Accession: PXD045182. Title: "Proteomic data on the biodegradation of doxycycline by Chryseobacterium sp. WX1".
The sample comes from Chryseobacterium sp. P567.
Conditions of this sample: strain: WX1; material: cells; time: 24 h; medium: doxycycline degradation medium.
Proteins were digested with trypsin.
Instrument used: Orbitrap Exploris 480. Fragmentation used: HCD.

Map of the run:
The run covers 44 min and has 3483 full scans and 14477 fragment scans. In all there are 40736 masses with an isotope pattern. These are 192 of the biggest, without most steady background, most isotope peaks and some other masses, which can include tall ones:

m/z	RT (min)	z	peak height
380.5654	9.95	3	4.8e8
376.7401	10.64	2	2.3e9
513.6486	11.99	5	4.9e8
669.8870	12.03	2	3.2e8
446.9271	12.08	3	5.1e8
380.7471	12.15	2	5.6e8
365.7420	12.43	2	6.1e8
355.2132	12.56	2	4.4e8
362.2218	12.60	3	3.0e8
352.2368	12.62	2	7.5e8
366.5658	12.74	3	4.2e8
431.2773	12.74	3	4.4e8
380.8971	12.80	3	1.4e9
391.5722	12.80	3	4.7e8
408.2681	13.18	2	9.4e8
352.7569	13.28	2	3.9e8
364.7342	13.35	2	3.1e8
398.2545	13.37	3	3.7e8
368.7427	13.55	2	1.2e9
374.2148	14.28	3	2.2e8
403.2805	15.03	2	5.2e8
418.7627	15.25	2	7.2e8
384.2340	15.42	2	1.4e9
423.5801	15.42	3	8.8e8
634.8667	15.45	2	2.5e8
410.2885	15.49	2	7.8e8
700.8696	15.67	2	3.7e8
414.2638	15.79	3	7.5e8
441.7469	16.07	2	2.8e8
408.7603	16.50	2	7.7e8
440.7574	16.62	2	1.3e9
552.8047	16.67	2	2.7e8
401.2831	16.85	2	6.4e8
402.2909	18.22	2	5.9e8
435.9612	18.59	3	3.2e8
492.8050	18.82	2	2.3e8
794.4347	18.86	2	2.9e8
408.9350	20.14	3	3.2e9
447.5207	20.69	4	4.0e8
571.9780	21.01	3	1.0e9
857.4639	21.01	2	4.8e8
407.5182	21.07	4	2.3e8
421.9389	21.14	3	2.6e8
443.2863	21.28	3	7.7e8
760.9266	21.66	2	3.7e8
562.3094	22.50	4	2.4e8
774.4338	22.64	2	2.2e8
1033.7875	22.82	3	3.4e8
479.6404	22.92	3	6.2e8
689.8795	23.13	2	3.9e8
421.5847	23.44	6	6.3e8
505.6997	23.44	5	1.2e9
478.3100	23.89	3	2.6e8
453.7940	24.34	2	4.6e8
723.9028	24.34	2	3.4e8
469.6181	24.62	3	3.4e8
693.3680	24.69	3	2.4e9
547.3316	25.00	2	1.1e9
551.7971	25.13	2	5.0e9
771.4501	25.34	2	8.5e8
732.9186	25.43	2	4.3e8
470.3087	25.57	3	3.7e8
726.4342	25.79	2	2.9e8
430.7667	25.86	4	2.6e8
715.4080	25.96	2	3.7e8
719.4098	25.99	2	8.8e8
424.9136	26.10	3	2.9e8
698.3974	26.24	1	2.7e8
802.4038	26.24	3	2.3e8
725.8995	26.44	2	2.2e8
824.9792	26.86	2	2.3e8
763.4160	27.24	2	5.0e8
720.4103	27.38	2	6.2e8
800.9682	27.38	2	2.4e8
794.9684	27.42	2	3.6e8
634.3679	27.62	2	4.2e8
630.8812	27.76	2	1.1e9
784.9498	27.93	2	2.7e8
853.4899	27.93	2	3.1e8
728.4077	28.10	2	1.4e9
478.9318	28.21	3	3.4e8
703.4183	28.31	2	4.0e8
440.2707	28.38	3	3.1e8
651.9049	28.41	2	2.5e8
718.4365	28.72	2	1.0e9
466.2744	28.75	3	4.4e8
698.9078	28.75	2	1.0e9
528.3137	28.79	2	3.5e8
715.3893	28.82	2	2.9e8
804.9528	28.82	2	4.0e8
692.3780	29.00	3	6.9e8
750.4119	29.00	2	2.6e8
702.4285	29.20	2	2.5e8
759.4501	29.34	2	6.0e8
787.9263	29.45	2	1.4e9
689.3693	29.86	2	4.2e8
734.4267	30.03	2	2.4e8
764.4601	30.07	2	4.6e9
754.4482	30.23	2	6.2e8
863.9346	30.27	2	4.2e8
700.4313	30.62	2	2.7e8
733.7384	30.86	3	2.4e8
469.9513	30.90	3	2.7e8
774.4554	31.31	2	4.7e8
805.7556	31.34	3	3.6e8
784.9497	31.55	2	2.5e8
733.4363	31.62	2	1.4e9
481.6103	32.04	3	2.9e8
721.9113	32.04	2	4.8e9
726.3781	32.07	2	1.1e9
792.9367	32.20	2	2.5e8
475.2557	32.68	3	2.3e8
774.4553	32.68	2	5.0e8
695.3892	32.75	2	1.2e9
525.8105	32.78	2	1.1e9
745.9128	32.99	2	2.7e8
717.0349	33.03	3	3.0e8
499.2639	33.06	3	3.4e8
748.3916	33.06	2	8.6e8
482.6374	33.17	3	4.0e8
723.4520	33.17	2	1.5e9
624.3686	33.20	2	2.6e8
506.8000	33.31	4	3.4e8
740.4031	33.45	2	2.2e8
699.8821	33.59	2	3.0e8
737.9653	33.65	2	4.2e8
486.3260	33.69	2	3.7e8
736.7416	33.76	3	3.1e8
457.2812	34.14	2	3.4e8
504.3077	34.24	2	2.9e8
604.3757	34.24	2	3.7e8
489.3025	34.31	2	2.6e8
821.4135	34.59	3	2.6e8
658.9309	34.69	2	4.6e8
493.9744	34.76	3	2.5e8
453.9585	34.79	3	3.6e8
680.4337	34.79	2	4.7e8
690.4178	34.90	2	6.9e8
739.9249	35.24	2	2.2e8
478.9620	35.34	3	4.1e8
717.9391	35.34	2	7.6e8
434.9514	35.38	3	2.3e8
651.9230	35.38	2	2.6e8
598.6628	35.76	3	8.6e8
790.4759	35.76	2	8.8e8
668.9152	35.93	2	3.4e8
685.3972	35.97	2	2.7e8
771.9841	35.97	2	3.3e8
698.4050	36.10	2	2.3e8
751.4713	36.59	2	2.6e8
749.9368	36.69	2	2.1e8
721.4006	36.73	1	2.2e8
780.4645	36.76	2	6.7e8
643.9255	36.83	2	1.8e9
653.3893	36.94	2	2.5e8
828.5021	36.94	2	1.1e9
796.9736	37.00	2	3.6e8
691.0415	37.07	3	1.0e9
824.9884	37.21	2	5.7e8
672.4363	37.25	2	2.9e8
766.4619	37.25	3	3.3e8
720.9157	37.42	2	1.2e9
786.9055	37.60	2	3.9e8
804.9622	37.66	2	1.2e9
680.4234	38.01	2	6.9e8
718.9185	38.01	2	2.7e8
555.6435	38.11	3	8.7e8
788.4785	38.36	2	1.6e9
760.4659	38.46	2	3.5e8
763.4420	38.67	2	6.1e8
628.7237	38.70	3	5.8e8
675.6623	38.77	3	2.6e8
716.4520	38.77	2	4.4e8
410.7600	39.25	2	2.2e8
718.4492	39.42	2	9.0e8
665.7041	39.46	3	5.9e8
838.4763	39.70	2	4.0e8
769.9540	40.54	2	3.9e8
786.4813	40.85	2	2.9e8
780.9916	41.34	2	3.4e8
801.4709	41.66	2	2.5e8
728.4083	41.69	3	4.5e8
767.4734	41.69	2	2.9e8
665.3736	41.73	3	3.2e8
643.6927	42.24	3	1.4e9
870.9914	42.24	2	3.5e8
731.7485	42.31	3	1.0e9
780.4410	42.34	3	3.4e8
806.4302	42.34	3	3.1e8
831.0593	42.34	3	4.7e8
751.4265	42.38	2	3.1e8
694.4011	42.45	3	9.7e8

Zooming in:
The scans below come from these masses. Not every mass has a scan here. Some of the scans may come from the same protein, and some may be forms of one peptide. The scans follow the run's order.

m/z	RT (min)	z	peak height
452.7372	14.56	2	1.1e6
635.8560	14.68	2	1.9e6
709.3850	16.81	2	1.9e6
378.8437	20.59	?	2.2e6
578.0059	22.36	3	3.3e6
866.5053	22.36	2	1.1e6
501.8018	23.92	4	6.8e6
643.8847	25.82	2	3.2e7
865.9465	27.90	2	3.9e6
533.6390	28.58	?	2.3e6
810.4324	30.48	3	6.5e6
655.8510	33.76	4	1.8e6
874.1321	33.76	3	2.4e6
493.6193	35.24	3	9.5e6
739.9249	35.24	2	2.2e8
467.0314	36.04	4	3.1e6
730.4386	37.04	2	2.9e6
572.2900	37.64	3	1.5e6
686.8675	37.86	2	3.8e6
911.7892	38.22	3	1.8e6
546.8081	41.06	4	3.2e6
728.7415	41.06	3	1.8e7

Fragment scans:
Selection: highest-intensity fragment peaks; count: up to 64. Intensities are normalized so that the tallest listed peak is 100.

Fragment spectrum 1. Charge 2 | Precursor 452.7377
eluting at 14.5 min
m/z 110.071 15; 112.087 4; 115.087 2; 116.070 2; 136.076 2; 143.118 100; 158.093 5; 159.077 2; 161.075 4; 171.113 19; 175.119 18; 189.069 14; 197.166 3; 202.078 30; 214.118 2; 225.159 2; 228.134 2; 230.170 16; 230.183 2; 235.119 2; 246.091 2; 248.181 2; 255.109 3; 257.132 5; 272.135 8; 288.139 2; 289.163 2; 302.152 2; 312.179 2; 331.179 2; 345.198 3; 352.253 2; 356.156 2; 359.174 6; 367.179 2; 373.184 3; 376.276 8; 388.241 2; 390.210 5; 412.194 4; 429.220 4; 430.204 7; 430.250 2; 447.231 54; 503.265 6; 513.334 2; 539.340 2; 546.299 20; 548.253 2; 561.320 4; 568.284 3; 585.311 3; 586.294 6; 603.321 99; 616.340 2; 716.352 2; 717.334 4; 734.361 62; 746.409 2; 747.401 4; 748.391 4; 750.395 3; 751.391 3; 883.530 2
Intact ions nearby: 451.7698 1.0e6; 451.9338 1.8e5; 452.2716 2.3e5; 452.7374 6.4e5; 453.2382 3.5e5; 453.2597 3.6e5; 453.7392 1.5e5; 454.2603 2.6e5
Rank 1: GIMGVGTNR 99%
Protein: Phospho-sugar mutase (EU348_11380, A0A411DN03, Chryseobacterium indologenes)
Ion assignments:
- 143.118: a(2)
- 603.321: y(6)
- 734.361: y(7)
- 447.231: y(4)
- 546.299: y(5)
- 171.113: b(2)
- 175.119: y(1)
- 189.069: MG internal
- 272.135: y(2)-NH3
- 430.204: y(4)-NH3
- 359.174: b(4)
- 586.294: y(6)-NH3
- 390.210: y(3)
- 158.093: y(1)-NH3
- 161.075: MG-CO internal
- 717.334: y(7)-NH3
- 112.087: imm(R-NH3)
- 429.220: y(4)-H2O
- 585.311: y(6)-H2O
- 373.184: y(3)-NH3
- 331.179: a(4)
- 302.152: b(3)
- 214.118: GVG internal
- 289.163: y(2)
- 716.352: y(7)-H2O
- 288.139: MGV internal
- 159.077: GT internal

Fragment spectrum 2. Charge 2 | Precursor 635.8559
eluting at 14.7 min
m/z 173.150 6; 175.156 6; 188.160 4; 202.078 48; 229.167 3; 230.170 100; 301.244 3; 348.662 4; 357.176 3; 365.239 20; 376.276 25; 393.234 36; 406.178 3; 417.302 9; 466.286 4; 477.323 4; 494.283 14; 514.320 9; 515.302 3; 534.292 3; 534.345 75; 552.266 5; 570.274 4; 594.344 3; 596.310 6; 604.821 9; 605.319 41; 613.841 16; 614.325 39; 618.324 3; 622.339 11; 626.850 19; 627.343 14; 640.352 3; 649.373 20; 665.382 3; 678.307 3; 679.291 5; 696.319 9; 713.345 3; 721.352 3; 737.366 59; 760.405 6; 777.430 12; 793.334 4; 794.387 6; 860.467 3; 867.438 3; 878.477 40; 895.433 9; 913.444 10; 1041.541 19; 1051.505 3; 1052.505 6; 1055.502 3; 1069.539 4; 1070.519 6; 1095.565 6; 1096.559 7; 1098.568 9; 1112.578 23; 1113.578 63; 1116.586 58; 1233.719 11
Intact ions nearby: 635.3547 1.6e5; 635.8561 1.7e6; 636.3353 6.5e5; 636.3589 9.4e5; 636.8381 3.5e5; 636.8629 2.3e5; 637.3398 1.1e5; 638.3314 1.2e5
Rank 1: (tmt)-YTQDGTK(tmt) 99%
Protein: Phospho-sugar mutase (EU348_11380, A0A411DN03, Chryseobacterium indologenes)
Ion assignments:
- 230.170: tag ion
- 534.345: y(3)
- 737.366: b(4)
- 605.319: b(3)-NH3
- 878.477: y(6)
- 393.234: b(1)
- 376.276: y(1)
- 365.239: a(1)
- 649.373: y(4)
- 626.850: parent-H2O++
- 494.283: b(2)
- 627.343: parent-NH3++
- 777.430: y(5)
- 622.339: b(3)
- 895.433: b(6)
- 794.387: b(5)
- 760.405: y(5)-NH3
- 477.323: y(2)
- 466.286: a(2)
- 867.438: a(6)
- 860.467: y(6)-H2O
- 594.344: a(3)

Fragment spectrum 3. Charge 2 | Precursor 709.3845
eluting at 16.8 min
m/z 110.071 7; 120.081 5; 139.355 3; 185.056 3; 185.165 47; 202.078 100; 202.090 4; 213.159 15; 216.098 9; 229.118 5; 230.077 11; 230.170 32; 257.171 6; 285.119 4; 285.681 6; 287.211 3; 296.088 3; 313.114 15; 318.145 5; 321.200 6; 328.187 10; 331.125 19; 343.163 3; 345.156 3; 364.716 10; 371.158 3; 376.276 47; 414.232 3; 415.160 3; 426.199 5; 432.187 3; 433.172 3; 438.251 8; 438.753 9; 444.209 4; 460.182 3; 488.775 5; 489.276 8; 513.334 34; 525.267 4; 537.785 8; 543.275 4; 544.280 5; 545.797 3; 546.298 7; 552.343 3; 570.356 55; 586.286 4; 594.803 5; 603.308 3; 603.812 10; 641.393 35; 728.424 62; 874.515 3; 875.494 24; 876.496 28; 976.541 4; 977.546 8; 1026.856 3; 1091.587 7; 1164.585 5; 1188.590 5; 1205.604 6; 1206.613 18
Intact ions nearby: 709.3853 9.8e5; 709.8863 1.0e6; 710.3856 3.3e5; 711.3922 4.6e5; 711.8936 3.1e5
Rank 1: VIDNTFSAGHK(tmt) 99%
Protein: Elongation factor P (efp, A0A1Z3W3X7, Chryseobacterium indologenes)
Ion assignments:
- 728.424: y(5)
- 570.356: y(3)
- 376.276: y(1)
- 185.165: a(2)
- 641.393: y(4)
- 513.334: y(2)
- 230.170: tag ion
- 875.494: y(6)
- 331.125: DNT internal
- 313.114: DNT-H2O internal
- 213.159: b(2)
- 230.077: DN internal
- 328.187: b(3)
- 364.716: y(5)++
- 216.098: NT internal
- 438.753: y(6)++ iso1
- 438.251: y(6)++
- 110.071: imm(H)
- 1205.604: y(9)
- 120.081: imm(F)
- 488.775: y(7)++
- 229.118: ID internal
- 1188.590: y(9)-NH3
- 976.541: y(7)
- 525.267: b(5)-H2O
- 444.209: IDNT internal
- 543.275: b(5)
- 603.308: y(9)++
- 343.163: IDN internal
- 545.797: y(8)++
- 552.343: y(3)-H2O

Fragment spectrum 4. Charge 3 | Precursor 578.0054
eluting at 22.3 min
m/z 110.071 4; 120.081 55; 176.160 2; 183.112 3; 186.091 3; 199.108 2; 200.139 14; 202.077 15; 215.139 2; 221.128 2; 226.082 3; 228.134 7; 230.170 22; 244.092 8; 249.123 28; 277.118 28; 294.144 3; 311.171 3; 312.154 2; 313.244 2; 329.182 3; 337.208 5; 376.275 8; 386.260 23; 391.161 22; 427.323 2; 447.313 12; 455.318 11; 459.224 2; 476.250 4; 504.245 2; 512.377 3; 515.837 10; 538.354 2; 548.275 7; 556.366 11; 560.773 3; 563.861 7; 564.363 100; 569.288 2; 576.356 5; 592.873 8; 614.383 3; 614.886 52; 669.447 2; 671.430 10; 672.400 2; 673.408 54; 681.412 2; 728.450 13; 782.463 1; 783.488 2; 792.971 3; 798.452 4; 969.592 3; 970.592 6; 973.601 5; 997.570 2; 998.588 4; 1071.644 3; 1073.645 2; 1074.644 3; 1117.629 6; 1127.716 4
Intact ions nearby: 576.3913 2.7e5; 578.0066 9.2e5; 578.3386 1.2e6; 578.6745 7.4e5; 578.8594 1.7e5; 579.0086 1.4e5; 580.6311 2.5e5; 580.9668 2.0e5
Rank 1: FENITPK(tmt)PEAK(tmt) 99%
Protein: DUF4254 domain-containing protein (EU348_19860, A0A411DSK4, Chryseobacterium indologenes)
Ion assignments:
- 564.363: y(6)++
- 120.081: imm(F)
- 673.408: y(4)
- 614.886: y(7)++
- 277.118: b(2)
- 249.123: a(2)
- 391.161: b(3)
- 230.170: tag ion
- 200.139: NI-CO internal
- 728.450: y(9)++
- 447.313: y(2)
- 556.366: TPK(tmt) internal
- 455.318: PK(tmt) internal
- 515.837: y(5)++
- 671.430: y(8)++
- 244.092: EN internal
- 376.275: y(1)
- 228.134: NI internal
- 337.208: y(4)++
- 576.356: y(3)
- 476.250: a(4)
- 1127.716: y(6)
- 329.182: NIT internal
- 792.971: y(10)++
- 311.171: NIT-H2O internal
- 226.082: EN-H2O internal
- 215.139: IT internal
- 681.412: PK(tmt)PE internal
- 669.447: ITPK(tmt) internal
- 427.323: PK(tmt)-CO internal
- 504.245: b(4)
- 199.108: TP internal
- 538.354: TPK(tmt)-H2O internal

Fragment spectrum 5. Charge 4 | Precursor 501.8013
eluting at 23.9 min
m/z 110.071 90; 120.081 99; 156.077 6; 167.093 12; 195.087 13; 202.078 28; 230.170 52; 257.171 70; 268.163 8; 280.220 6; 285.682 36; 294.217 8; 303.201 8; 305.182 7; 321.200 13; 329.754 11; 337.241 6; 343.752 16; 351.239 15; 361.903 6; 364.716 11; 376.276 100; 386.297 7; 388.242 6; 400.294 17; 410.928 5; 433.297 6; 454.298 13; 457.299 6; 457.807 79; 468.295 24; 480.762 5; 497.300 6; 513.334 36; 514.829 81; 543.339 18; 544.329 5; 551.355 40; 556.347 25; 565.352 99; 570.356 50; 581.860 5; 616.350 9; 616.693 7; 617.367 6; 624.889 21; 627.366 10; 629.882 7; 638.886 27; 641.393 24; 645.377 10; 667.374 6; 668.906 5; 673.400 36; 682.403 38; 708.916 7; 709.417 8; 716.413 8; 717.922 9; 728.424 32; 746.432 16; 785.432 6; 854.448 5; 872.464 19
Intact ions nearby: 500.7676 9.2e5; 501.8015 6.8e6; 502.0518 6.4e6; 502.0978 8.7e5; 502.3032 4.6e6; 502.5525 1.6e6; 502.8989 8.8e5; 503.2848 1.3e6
Relative to scan 3, this peptide measures about 586.42 Da heavier. Recurring here: scan 3's y(1), y(2), y(3), y(4), y(5) and y(5)++.
Rank 1: (tmt)-K(tmt)VIDNTFSAGHK(tmt) 99%
Protein: Elongation factor P (efp, A0A1Z3W3X7, Chryseobacterium indologenes)
Ion assignments:
- 376.276: y(1)
- 565.352: b(6)++
- 120.081: imm(F)
- 110.071: imm(H)
- 514.829: b(5)++
- 457.807: b(4)++
- 257.171: y(2)++
- 230.170: tag ion
- 570.356: y(3)
- 682.403: b(8)++
- 673.400: b(8)-H2O++
- 513.334: y(2)
- 285.682: y(3)++
- 728.424: y(5)
- 638.886: b(7)++
- 556.347: b(6)-H2O++
- 641.393: y(4)
- 400.294: b(3)++
- 343.752: b(2)++
- 746.432: b(10)++
- 195.087: GH internal
- 321.200: y(4)++
- 167.093: GH-CO internal
- 364.716: y(5)++
- 717.922: b(9)++
- 294.217: b(1)++
- 709.417: b(9)-H2O++ iso1
- 708.916: b(9)-H2O++
- 629.882: b(7)-H2O++
- 497.300: parent-H2O++++

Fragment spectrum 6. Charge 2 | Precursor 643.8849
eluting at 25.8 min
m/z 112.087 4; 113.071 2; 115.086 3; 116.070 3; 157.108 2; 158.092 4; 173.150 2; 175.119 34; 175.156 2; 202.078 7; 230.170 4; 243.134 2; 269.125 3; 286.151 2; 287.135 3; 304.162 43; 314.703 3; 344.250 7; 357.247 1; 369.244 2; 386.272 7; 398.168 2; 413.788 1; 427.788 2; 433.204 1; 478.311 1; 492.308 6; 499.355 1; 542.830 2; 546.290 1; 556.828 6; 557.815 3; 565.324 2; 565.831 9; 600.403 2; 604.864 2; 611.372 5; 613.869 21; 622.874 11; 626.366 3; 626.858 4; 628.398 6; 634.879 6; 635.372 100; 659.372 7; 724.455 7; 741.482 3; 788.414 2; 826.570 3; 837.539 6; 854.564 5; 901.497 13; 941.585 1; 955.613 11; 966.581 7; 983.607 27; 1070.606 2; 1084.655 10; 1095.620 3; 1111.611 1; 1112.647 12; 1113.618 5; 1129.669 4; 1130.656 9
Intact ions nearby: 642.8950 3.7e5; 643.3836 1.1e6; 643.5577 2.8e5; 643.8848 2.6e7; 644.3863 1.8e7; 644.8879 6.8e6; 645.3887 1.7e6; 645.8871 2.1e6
Rank 1: (tmt)-RLELLEER 99%
Protein: Malate synthase (aceB, A0A411DK20, Chryseobacterium indologenes)
Ion assignments:
- 635.372: parent-NH3++
- 304.162: y(2)
- 175.119: y(1)
- 983.607: b(6)
- 901.497: y(7)
- 1112.647: b(7)
- 955.613: a(6)
- 1084.655: a(7)
- 386.272: b(1)
- 966.581: b(6)-NH3
- 659.372: y(5)
- 724.455: b(4)-NH3
- 492.308: b(6)++
- 634.879: parent-H2O++
- 556.828: b(7)++
- 628.398: b(3)
- 837.539: b(5)-NH3
- 611.372: b(3)-NH3
- 854.564: b(5)
- 112.087: imm(R-NH3)
- 230.170: tag ion
- 158.092: y(1)-NH3
- 1095.620: b(7)-NH3
- 287.135: y(2)-NH3
- 826.570: a(5)
- 741.482: b(4)
- 788.414: y(6)
- 157.108: y(1)-H2O
- 427.788: b(5)++
- 600.403: a(3)
- 286.151: y(2)-H2O
- 243.134: LE internal
- 546.290: y(4)
- 433.204: y(3)
- 499.355: b(2)

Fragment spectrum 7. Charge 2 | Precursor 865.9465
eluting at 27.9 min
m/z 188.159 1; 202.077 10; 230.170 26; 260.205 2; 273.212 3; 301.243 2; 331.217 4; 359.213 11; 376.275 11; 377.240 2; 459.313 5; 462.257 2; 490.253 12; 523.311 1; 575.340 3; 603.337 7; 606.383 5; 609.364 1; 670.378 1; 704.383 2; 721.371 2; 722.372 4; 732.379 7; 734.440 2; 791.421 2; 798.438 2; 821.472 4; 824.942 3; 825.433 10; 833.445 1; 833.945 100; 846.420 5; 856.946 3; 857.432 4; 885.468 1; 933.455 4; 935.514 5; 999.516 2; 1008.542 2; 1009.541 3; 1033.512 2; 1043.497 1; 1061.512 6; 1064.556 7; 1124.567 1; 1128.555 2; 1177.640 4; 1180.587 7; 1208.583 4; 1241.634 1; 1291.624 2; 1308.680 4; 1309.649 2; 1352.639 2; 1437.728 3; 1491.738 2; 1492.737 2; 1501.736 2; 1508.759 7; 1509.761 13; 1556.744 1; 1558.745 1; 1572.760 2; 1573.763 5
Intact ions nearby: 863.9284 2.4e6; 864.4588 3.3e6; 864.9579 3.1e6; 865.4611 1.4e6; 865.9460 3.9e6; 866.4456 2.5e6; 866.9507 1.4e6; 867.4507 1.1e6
Rank 1: (tmt)-EMIENSQFM(ox)K(tmt) 99%
Protein: Elongation factor P (efp, A0A1Z3W3X7, Chryseobacterium indologenes)
Ion assignments:
- 833.945: parent-CH4SO++
- 230.170: tag ion
- 490.253: b(2)
- 376.275: y(1)
- 359.213: b(1)
- 1180.587: a(8)
- 732.379: b(4)
- 603.337: b(3)
- 1064.556: y(7)-CH4SO
- 1061.512: b(7)
- 459.313: y(2)-CH4SO
- 846.420: b(5)
- 606.383: y(3)-CH4SO
- 935.514: y(6)-CH4SO
- 1308.680: y(9)-CH4SO
- 857.432: parent-NH3++
- 1208.583: b(8)
- 821.472: y(5)-CH4SO
- 933.455: b(6)
- 331.217: a(1)
- 1177.640: y(8)-CH4SO
- 575.340: a(3)
- 856.946: parent-H2O++
- 734.440: y(4)-CH4SO
- 1033.512: a(7)
- 462.257: a(2)
- 1128.555: y(7)
- 704.383: a(4)
- 1291.624: b(9)-CH4SO
- 798.438: y(4)
- 999.516: y(6)
- 670.378: y(3)
- 523.311: y(2)
- 1043.497: b(7)-H2O
- 885.468: y(5)
- 1241.634: y(8)

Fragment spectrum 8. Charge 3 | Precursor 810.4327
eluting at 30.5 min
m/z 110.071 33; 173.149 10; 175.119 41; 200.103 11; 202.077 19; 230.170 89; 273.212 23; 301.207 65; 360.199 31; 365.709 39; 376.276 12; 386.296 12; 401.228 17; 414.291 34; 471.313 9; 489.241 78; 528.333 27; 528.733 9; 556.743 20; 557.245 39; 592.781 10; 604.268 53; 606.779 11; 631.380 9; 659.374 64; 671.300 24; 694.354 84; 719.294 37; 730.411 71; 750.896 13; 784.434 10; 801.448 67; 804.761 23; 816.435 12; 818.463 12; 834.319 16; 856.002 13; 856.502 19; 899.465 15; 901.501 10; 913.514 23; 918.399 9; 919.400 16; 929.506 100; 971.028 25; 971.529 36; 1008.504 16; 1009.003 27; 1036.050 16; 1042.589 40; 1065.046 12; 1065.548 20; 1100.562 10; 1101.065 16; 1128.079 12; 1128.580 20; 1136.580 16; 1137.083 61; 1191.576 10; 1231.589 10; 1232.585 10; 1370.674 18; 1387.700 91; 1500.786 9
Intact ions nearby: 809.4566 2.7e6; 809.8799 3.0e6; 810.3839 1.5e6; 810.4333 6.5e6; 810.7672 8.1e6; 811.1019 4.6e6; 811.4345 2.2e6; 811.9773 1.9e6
Rank 1: (tmt)-AIGGMAAQIPVK(tmt)DDDEANR 99%
Protein: a variant or close relative of Malate synthase (aceB, A0A411DK20, Chryseobacterium indologenes)
Ion assignments:
- 929.506: b(8)
- 1387.700: y(10)
- 230.170: tag ion
- 694.354: y(10)++
- 489.241: y(4)
- 730.411: b(6)
- 801.448: b(7)
- 301.207: b(1)
- 659.374: b(5)
- 604.268: y(5)
- 175.119: y(1)
- 1042.589: b(9)
- 719.294: y(6)
- 971.529: b(15)++ iso1
- 414.291: b(2)
- 360.199: y(3)
- 528.333: b(4)
- 1009.003: y(17)++ iso1
- 971.028: b(15)++
- 804.761: parent-NH3+++
- 913.514: b(14)++
- 273.212: a(1)
- 1065.548: y(18)++ iso1
- 1128.580: b(18)++ iso1
- 856.502: b(13)++ iso1
- 1370.674: y(10)-NH3
- 1008.504: y(17)++
- 834.319: y(7)
- 899.465: PVK(tmt)DDD internal
- 856.002: b(13)++
- 750.896: y(11)++
- 1128.079: b(18)++
- 1065.046: y(18)++
- 386.296: a(2)
- 200.103: AQ internal
- 1191.576: y(8)
- 784.434: PVK(tmt)DD internal
- 471.313: b(3)
- 1500.786: y(11)
- 631.380: a(5)

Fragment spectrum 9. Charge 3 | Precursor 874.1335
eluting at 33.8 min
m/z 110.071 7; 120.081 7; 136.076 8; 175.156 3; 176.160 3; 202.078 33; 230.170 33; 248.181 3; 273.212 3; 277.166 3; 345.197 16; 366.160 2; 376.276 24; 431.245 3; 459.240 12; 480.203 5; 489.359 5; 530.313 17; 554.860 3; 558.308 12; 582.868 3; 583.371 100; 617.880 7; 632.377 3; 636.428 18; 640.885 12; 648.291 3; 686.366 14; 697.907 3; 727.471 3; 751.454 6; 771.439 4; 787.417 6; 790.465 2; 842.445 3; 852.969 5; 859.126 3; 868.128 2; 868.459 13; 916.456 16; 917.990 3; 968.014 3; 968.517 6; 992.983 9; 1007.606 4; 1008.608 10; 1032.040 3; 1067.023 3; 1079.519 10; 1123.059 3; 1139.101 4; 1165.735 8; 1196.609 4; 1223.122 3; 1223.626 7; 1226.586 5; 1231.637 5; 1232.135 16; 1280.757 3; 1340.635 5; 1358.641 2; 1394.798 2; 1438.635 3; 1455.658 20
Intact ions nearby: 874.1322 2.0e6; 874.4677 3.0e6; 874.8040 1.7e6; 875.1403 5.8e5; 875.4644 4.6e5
Rank 1: (tmt)-DNVQTEYFNN(deam)GK(tmt)DFIK(tmt) 99%
Protein: Lipocalin-like domain-containing protein (AOB46_12970, A0A0N0ZU33, Chryseobacterium indologenes)
Ion assignments:
- 583.371: y(6)++
- 230.170: tag ion
- 376.276: y(1)
- 1455.658: b(10)
- 636.428: y(3)
- 530.313: a(3)
- 916.456: b(6)
- 345.197: b(1)
- 686.366: b(4)
- 868.459: parent-NH3+++
- 558.308: b(3)
- 640.885: y(7)++
- 459.240: b(2)
- 1079.519: b(7)
- 992.983: b(13)++
- 136.076: imm(Y)
- 1165.735: y(6)
- 120.081: imm(F)
- 787.417: b(5)
- 968.517: y(12)++ iso1
- 751.454: y(4)
- 1340.635: b(9)
- 489.359: y(2)
- 1226.586: b(8)
- 852.969: y(10)++
- 771.439: y(9)++
- 1438.635: b(10)-NH3
- 1280.757: y(7)
- 697.907: y(8)++
- 431.245: a(2)
- 1123.059: b(15)++
- 632.377: y(7)-NH3++
- 1032.040: y(13)++
- 968.014: y(12)++
- 554.860: y(5)++
- 1394.798: y(8)
- 868.128: parent-H2O+++

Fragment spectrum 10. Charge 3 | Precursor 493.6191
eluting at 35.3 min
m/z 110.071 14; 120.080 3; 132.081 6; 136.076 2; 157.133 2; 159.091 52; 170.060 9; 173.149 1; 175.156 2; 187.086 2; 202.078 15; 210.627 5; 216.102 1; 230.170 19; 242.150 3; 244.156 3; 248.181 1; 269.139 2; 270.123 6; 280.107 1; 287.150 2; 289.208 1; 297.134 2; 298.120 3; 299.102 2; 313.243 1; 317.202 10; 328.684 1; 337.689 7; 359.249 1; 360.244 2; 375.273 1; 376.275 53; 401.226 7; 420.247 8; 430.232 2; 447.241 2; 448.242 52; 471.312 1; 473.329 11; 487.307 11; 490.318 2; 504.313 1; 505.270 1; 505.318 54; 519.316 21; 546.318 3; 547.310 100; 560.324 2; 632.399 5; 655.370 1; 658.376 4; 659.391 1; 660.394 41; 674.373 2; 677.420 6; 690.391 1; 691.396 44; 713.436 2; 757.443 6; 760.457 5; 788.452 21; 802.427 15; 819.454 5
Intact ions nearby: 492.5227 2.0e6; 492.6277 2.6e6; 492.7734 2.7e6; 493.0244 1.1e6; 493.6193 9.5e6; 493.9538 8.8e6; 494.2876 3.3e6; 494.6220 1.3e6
Rank 1: (tmt)-SMVLQWEK(tmt) 99%
Protein: Malate synthase (aceB, A0A411DK20, Chryseobacterium indologenes)
Ion assignments:
- 547.310: b(3)
- 505.318: y(2)
- 376.275: y(1)
- 448.242: b(2)
- 159.091: imm(W)
- 691.396: y(3)
- 660.394: b(4)
- 788.452: b(5)
- 519.316: a(3)
- 230.170: tag ion
- 802.427: y(4)-NH3
- 487.307: y(2)-H2O
- 317.202: b(1)
- 420.247: a(2)
- 337.689: y(3)-NH3++
- 401.226: y(4)-H2O++
- 760.457: a(5)
- 632.399: a(4)
- 819.454: y(4)
- 242.150: LQ internal
- 244.156: y(2)-H2O++
- 430.232: b(2)-H2O
- 674.373: y(3)-NH3
- 289.208: a(1)
- 359.249: y(1)-NH3

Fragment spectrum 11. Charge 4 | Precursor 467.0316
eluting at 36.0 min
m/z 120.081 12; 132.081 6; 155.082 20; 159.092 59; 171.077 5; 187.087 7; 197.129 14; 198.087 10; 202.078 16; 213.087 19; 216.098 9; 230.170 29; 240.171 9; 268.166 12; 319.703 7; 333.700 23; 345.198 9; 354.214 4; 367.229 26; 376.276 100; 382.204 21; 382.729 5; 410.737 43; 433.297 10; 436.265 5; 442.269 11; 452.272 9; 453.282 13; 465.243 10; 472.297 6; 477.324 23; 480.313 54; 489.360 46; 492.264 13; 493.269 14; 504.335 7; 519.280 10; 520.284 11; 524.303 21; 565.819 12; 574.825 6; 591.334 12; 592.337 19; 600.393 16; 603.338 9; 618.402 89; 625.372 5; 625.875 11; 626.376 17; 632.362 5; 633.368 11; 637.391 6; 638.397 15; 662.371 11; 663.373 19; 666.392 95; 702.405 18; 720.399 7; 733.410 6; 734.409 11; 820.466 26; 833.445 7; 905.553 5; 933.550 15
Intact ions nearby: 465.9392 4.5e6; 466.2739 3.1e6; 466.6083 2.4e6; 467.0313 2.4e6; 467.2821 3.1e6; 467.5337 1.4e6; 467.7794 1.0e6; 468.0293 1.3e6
Rank 1: (tmt)-HLWPGLNTVEIK(tmt) 99%
Protein: Glycosyl hydrolase-like 10 domain-containing protein (EU348_01175, A0A411DHN1, Chryseobacterium indologenes)
Ion assignments:
- 376.276: y(1)
- 666.392: b(3)
- 618.402: y(3)
- 159.092: imm(W)
- 480.313: b(2)
- 489.360: y(2)
- 410.737: b(5)++
- 230.170: tag ion
- 820.466: b(5)
- 367.229: b(1)
- 333.700: b(3)++
- 524.303: b(7)++
- 155.082: PG internal
- 600.393: y(3)-H2O
- 638.397: a(3)
- 933.550: b(6)
- 268.166: PGL internal
- 565.819: b(8)-H2O++
- 198.087: NT-H2O internal
- 216.098: NT internal
- 574.825: b(8)++
- 905.553: a(6)

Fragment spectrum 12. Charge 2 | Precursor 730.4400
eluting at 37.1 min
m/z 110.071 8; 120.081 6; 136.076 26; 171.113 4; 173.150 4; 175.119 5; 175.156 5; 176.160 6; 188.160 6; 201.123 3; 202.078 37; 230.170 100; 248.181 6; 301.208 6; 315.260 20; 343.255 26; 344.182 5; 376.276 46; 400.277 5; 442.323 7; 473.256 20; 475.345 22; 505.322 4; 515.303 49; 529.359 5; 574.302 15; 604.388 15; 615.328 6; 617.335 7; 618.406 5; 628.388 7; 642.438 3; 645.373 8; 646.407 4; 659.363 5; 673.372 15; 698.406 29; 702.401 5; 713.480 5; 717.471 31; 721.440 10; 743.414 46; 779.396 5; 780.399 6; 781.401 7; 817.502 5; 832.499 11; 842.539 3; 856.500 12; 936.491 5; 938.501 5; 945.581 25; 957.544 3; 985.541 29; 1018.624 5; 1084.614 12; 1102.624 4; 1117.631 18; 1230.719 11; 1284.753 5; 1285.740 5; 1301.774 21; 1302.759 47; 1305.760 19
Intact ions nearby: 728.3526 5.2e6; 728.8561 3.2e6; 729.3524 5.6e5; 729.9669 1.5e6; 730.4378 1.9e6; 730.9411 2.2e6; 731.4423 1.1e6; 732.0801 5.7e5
Rank 1: (tmt)-LGDLDIEVK(tmt) 99%
Protein: Patatin (EU348_09980, A0A411DMB3, Chryseobacterium indologenes)
Ion assignments:
- 230.170: tag ion
- 515.303: b(3)
- 743.414: b(5)
- 376.276: y(1)
- 717.471: y(4)
- 985.541: b(7)
- 343.255: b(1)
- 945.581: y(6)
- 475.345: y(2)
- 315.260: a(1)
- 1117.631: y(8)
- 604.388: y(3)
- 1084.614: b(8)
- 856.500: b(6)
- 832.499: y(5)
- 721.440: parent-H2O++
- 628.388: b(4)
- 400.277: b(2)
- 957.544: a(7)
Probable co-eluting peptide: (tmt)-IVSLAQIEK(tmt), 2+, precursor 729.97. Ions: b(2) 442.323, y(2) 505.322, b(3) 529.359, y(3) 618.406, b(4) 642.438, b(5) 713.480, y(5) 817.502

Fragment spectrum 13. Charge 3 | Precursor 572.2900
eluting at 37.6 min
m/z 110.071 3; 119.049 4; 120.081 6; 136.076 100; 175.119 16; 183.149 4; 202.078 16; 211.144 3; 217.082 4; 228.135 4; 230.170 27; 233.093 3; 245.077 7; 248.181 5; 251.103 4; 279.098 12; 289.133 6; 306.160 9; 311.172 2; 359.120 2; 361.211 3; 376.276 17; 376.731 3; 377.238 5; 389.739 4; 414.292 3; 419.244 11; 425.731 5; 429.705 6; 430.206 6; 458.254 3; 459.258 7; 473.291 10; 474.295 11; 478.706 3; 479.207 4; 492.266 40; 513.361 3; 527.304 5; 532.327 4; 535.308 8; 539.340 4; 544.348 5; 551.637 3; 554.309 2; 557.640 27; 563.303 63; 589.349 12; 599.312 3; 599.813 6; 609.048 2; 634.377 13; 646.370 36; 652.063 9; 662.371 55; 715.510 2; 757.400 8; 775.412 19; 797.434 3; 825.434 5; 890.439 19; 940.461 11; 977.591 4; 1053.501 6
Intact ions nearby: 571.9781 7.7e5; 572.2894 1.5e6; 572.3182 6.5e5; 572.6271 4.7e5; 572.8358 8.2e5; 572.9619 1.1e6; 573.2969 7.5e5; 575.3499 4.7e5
Rank 1: (tmt)-FDAVYDEGGLIMR 90%
Protein: M20/M25/M40 family metallo-hydrolase (EU348_15165, A0A411DQ07, Chryseobacterium indologenes)
Ion assignments:
- 136.076: imm(Y)
- 563.303: b(3)
- 662.371: b(4)
- 492.266: b(2)
- 646.370: y(6)
- 230.170: tag ion
- 890.439: y(8)
- 775.412: y(7)
- 175.119: y(1)
- 634.377: a(4)
- 589.349: y(5)
- 279.098: YD internal
- 419.244: y(3)
- 940.461: b(6)
- 306.160: y(2)
- 757.400: y(7)-H2O
- 535.308: a(3)
- 245.077: DE internal
- 289.133: y(2)-NH3
- 120.081: imm(F)
- 1053.501: y(9)
- 825.434: b(5)
- 377.238: b(1)
- 217.082: DE-CO internal
- 228.135: GGL internal
- 251.103: YD-CO internal
- 532.327: y(4)
- 797.434: a(5)
- 359.120: DEGG internal

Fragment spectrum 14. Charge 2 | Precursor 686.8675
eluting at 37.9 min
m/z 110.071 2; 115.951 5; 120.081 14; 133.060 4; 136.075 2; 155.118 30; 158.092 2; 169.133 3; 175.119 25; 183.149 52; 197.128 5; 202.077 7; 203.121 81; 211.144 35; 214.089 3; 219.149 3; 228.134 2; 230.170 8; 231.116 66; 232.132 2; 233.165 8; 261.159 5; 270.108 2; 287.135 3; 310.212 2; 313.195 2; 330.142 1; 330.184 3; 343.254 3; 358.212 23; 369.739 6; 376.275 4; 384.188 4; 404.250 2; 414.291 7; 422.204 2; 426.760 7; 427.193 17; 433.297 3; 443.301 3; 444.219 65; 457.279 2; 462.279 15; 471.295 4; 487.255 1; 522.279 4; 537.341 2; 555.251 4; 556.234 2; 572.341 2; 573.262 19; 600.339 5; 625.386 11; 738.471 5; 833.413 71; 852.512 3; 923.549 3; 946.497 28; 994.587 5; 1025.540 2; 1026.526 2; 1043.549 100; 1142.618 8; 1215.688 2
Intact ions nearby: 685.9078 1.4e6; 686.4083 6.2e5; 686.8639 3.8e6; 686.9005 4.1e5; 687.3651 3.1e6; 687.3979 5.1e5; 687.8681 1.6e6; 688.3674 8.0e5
Rank 1: VMVPLFIEPGDR 99%
Protein: Elongation factor P (efp, A0A1Z3W3X7, Chryseobacterium indologenes)
Ion assignments:
- 1043.549: y(9)
- 203.121: a(2)
- 833.413: y(7)
- 231.116: b(2)
- 444.219: y(4)
- 183.149: PL-CO internal
- 211.144: PL internal
- 946.497: y(8)
- 175.119: y(1)
- 358.212: PLF internal
- 573.262: y(5)
- 427.193: y(4)-NH3
- 120.081: imm(F)
- 1142.618: y(10)
- 233.165: LF-CO internal
- 261.159: LF internal
- 600.339: PLFIE internal
- 197.128: VP internal
- 522.279: y(9)++
- 471.295: PLFI internal
- 555.251: y(5)-H2O
- 169.133: VP-CO internal
- 330.184: b(3)
- 310.212: VPL internal
- 270.108: PGD internal
- 158.092: y(1)-NH3
- 1025.540: y(9)-H2O
- 457.279: VPLF internal
- 1026.526: y(9)-NH3
- 556.234: y(5)-NH3
- 330.142: y(3)-NH3
- 487.255: FIEP internal

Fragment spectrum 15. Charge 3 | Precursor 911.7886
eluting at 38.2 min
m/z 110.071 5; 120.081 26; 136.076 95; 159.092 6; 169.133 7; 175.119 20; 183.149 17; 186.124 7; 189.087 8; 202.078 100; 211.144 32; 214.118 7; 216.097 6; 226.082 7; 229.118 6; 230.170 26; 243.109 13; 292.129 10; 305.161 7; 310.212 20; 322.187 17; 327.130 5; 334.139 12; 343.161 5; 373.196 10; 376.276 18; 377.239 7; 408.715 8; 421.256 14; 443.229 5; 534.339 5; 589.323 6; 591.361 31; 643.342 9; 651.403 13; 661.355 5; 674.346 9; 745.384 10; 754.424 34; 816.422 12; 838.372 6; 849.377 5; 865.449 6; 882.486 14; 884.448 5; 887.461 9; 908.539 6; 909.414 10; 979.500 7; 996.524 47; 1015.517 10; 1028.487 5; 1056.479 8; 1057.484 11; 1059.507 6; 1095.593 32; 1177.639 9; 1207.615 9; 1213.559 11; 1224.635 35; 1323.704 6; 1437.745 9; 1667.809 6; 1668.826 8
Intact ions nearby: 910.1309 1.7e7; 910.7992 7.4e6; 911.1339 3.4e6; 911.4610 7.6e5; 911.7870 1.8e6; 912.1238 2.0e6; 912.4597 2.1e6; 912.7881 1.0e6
Rank 1: TSYPLVYQNTENVEVNQYGLVFR 99%
Protein: M20/M25/M40 family metallo-hydrolase (EU348_15165, A0A411DQ07, Chryseobacterium indologenes)
Ion assignments:
- 136.076: imm(Y)
- 996.524: y(8)
- 1224.635: y(10)
- 754.424: y(6)
- 1095.593: y(9)
- 211.144: PL internal
- 591.361: y(5)
- 120.081: imm(F)
- 175.119: y(1)
- 310.212: PLV internal
- 183.149: PL-CO internal
- 322.187: y(2)
- 421.256: y(3)
- 882.486: y(7)
- 243.109: QN internal
- 334.139: b(3)-H2O
- 292.129: YQ internal
- 643.342: b(6)-H2O
- 1437.745: y(12)
- 1207.615: y(10)-NH3
- 189.087: b(2)
- 305.161: y(2)-NH3
- 979.500: y(8)-NH3
- 214.118: NV internal
- 186.124: NV-CO internal
- 216.097: NT internal
- 1323.704: y(11)
- 865.449: y(7)-NH3
- 229.118: VE internal
- 661.355: b(6)
- 1028.487: y(17)-NH3++
- 534.339: y(4)
- 343.161: ENV internal

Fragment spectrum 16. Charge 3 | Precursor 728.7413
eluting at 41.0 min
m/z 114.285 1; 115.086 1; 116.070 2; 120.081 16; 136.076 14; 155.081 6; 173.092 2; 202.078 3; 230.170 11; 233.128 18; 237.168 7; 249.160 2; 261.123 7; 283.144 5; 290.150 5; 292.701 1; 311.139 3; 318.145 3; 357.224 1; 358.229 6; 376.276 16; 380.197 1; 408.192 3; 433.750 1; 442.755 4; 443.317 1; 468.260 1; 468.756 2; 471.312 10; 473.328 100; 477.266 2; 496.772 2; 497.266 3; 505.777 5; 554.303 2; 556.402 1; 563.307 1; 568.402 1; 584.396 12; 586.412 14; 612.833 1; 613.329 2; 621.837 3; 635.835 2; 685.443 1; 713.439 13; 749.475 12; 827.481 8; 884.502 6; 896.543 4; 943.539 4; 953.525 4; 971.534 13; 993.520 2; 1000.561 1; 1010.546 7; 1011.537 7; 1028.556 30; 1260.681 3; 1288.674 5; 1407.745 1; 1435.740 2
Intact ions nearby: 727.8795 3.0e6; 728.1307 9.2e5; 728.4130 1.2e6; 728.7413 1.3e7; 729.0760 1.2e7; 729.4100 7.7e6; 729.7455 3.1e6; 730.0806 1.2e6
Rank 1: (tmt)-QLLENGSGPYFYLPK(tmt) 99%
Protein: Malate synthase (aceB, A0A411DK20, Chryseobacterium indologenes)
Ion assignments:
- 473.328: y(2)
- 1028.556: b(8)
- 233.128: PY-CO internal
- 376.276: y(1)
- 120.081: imm(F)
- 586.412: y(3)
- 136.076: imm(Y)
- 971.534: b(7)
- 713.439: b(4)
- 749.475: y(4)
- 584.396: b(3)
- 230.170: tag ion
- 471.312: b(2)
- 827.481: b(5)
- 1011.537: b(8)-NH3
- 237.168: y(2)++
- 1010.546: b(8)-H2O
- 261.123: PY internal
- 155.081: GP internal
- 884.502: b(6)
- 358.229: b(1)
- 1288.674: b(10)
- 283.144: YF-CO internal
- 896.543: y(5)
- 953.525: b(7)-H2O
- 943.539: a(7)
- 318.145: GPY internal
- 408.192: PYF internal
- 311.139: YF internal
- 1260.681: a(10)
- 1435.740: b(11)
- 1000.561: a(8)
- 443.317: a(2)
- 568.402: y(3)-H2O
- 556.402: a(3)
- 685.443: a(4)
- 1407.745: a(11)

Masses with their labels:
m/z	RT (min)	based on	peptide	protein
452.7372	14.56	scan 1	GIMGVGTNR	Phospho-sugar mutase (A0A411DN03)
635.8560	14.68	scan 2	(tmt)-YTQDGTK(tmt)	Phospho-sugar mutase (A0A411DN03)
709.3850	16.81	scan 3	VIDNTFSAGHK(tmt)	efp
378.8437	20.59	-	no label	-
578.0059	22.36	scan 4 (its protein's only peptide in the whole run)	FENITPK(tmt)PEAK(tmt)	DUF4254 domain-containing protein (A0A411DSK4) (rests on one peptide)
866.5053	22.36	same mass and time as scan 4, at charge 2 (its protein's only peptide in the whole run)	FENITPK(tmt)PEAK(tmt)	DUF4254 domain-containing protein (A0A411DSK4) (rests on one peptide)
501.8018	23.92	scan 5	(tmt)-K(tmt)VIDNTFSAGHK(tmt)	efp
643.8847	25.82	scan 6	(tmt)-RLELLEER	aceB
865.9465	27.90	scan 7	(tmt)-EMIENSQFM(ox)K(tmt)	efp
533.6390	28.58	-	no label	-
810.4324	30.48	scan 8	(tmt)-AIGGMAAQIPVK(tmt)DDDEANR	a variant or close relative of aceB
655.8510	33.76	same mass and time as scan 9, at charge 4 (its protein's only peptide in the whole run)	(tmt)-DNVQTEYFNN(deam)GK(tmt)DFIK(tmt)	Lipocalin-like domain-containing protein (A0A0N0ZU33) (rests on one peptide)
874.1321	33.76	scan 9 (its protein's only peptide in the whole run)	(tmt)-DNVQTEYFNN(deam)GK(tmt)DFIK(tmt)	Lipocalin-like domain-containing protein (A0A0N0ZU33) (rests on one peptide)
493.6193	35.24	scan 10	(tmt)-SMVLQWEK(tmt)	aceB
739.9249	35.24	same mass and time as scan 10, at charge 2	(tmt)-SMVLQWEK(tmt)	aceB
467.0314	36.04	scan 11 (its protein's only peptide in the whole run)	(tmt)-HLWPGLNTVEIK(tmt)	Glycosyl hydrolase-like 10 domain-containing protein (A0A411DHN1) (rests on one peptide)
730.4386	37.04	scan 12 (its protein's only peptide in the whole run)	(tmt)-LGDLDIEVK(tmt)	Patatin (A0A411DMB3) (rests on one peptide)
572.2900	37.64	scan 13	(tmt)-FDAVYDEGGLIMR	M20/M25/M40 family metallo-hydrolase (A0A411DQ07)
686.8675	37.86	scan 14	VMVPLFIEPGDR	efp
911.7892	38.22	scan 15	TSYPLVYQNTENVEVNQYGLVFR	M20/M25/M40 family metallo-hydrolase (A0A411DQ07)
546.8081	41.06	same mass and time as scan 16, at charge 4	(tmt)-QLLENGSGPYFYLPK(tmt)	aceB
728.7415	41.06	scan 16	(tmt)-QLLENGSGPYFYLPK(tmt)	aceB

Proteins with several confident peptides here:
- Scans 1 and 2: 2 peptides of Phospho-sugar mutase (EU348_11380, A0A411DN03, Chryseobacterium indologenes). These scans cover residues 51-59 and 516-522 of its 571 residues.
- Scans 3, 5, 7 and 14: 4 peptides of Elongation factor P (efp, A0A1Z3W3X7, Chryseobacterium indologenes). These scans cover residues 48-59, 96-105 and 161-172 of its 188 residues.
- Scans 6, 8, 10 and 16: 4 peptides of Malate synthase (aceB, A0A411DK20, Chryseobacterium indologenes) or of its close relatives.
- Scans 13 and 15: 2 peptides of M20/M25/M40 family metallo-hydrolase (EU348_15165, A0A411DQ07, Chryseobacterium indologenes). These scans cover residues 82-104 and 233-245 of its 510 residues.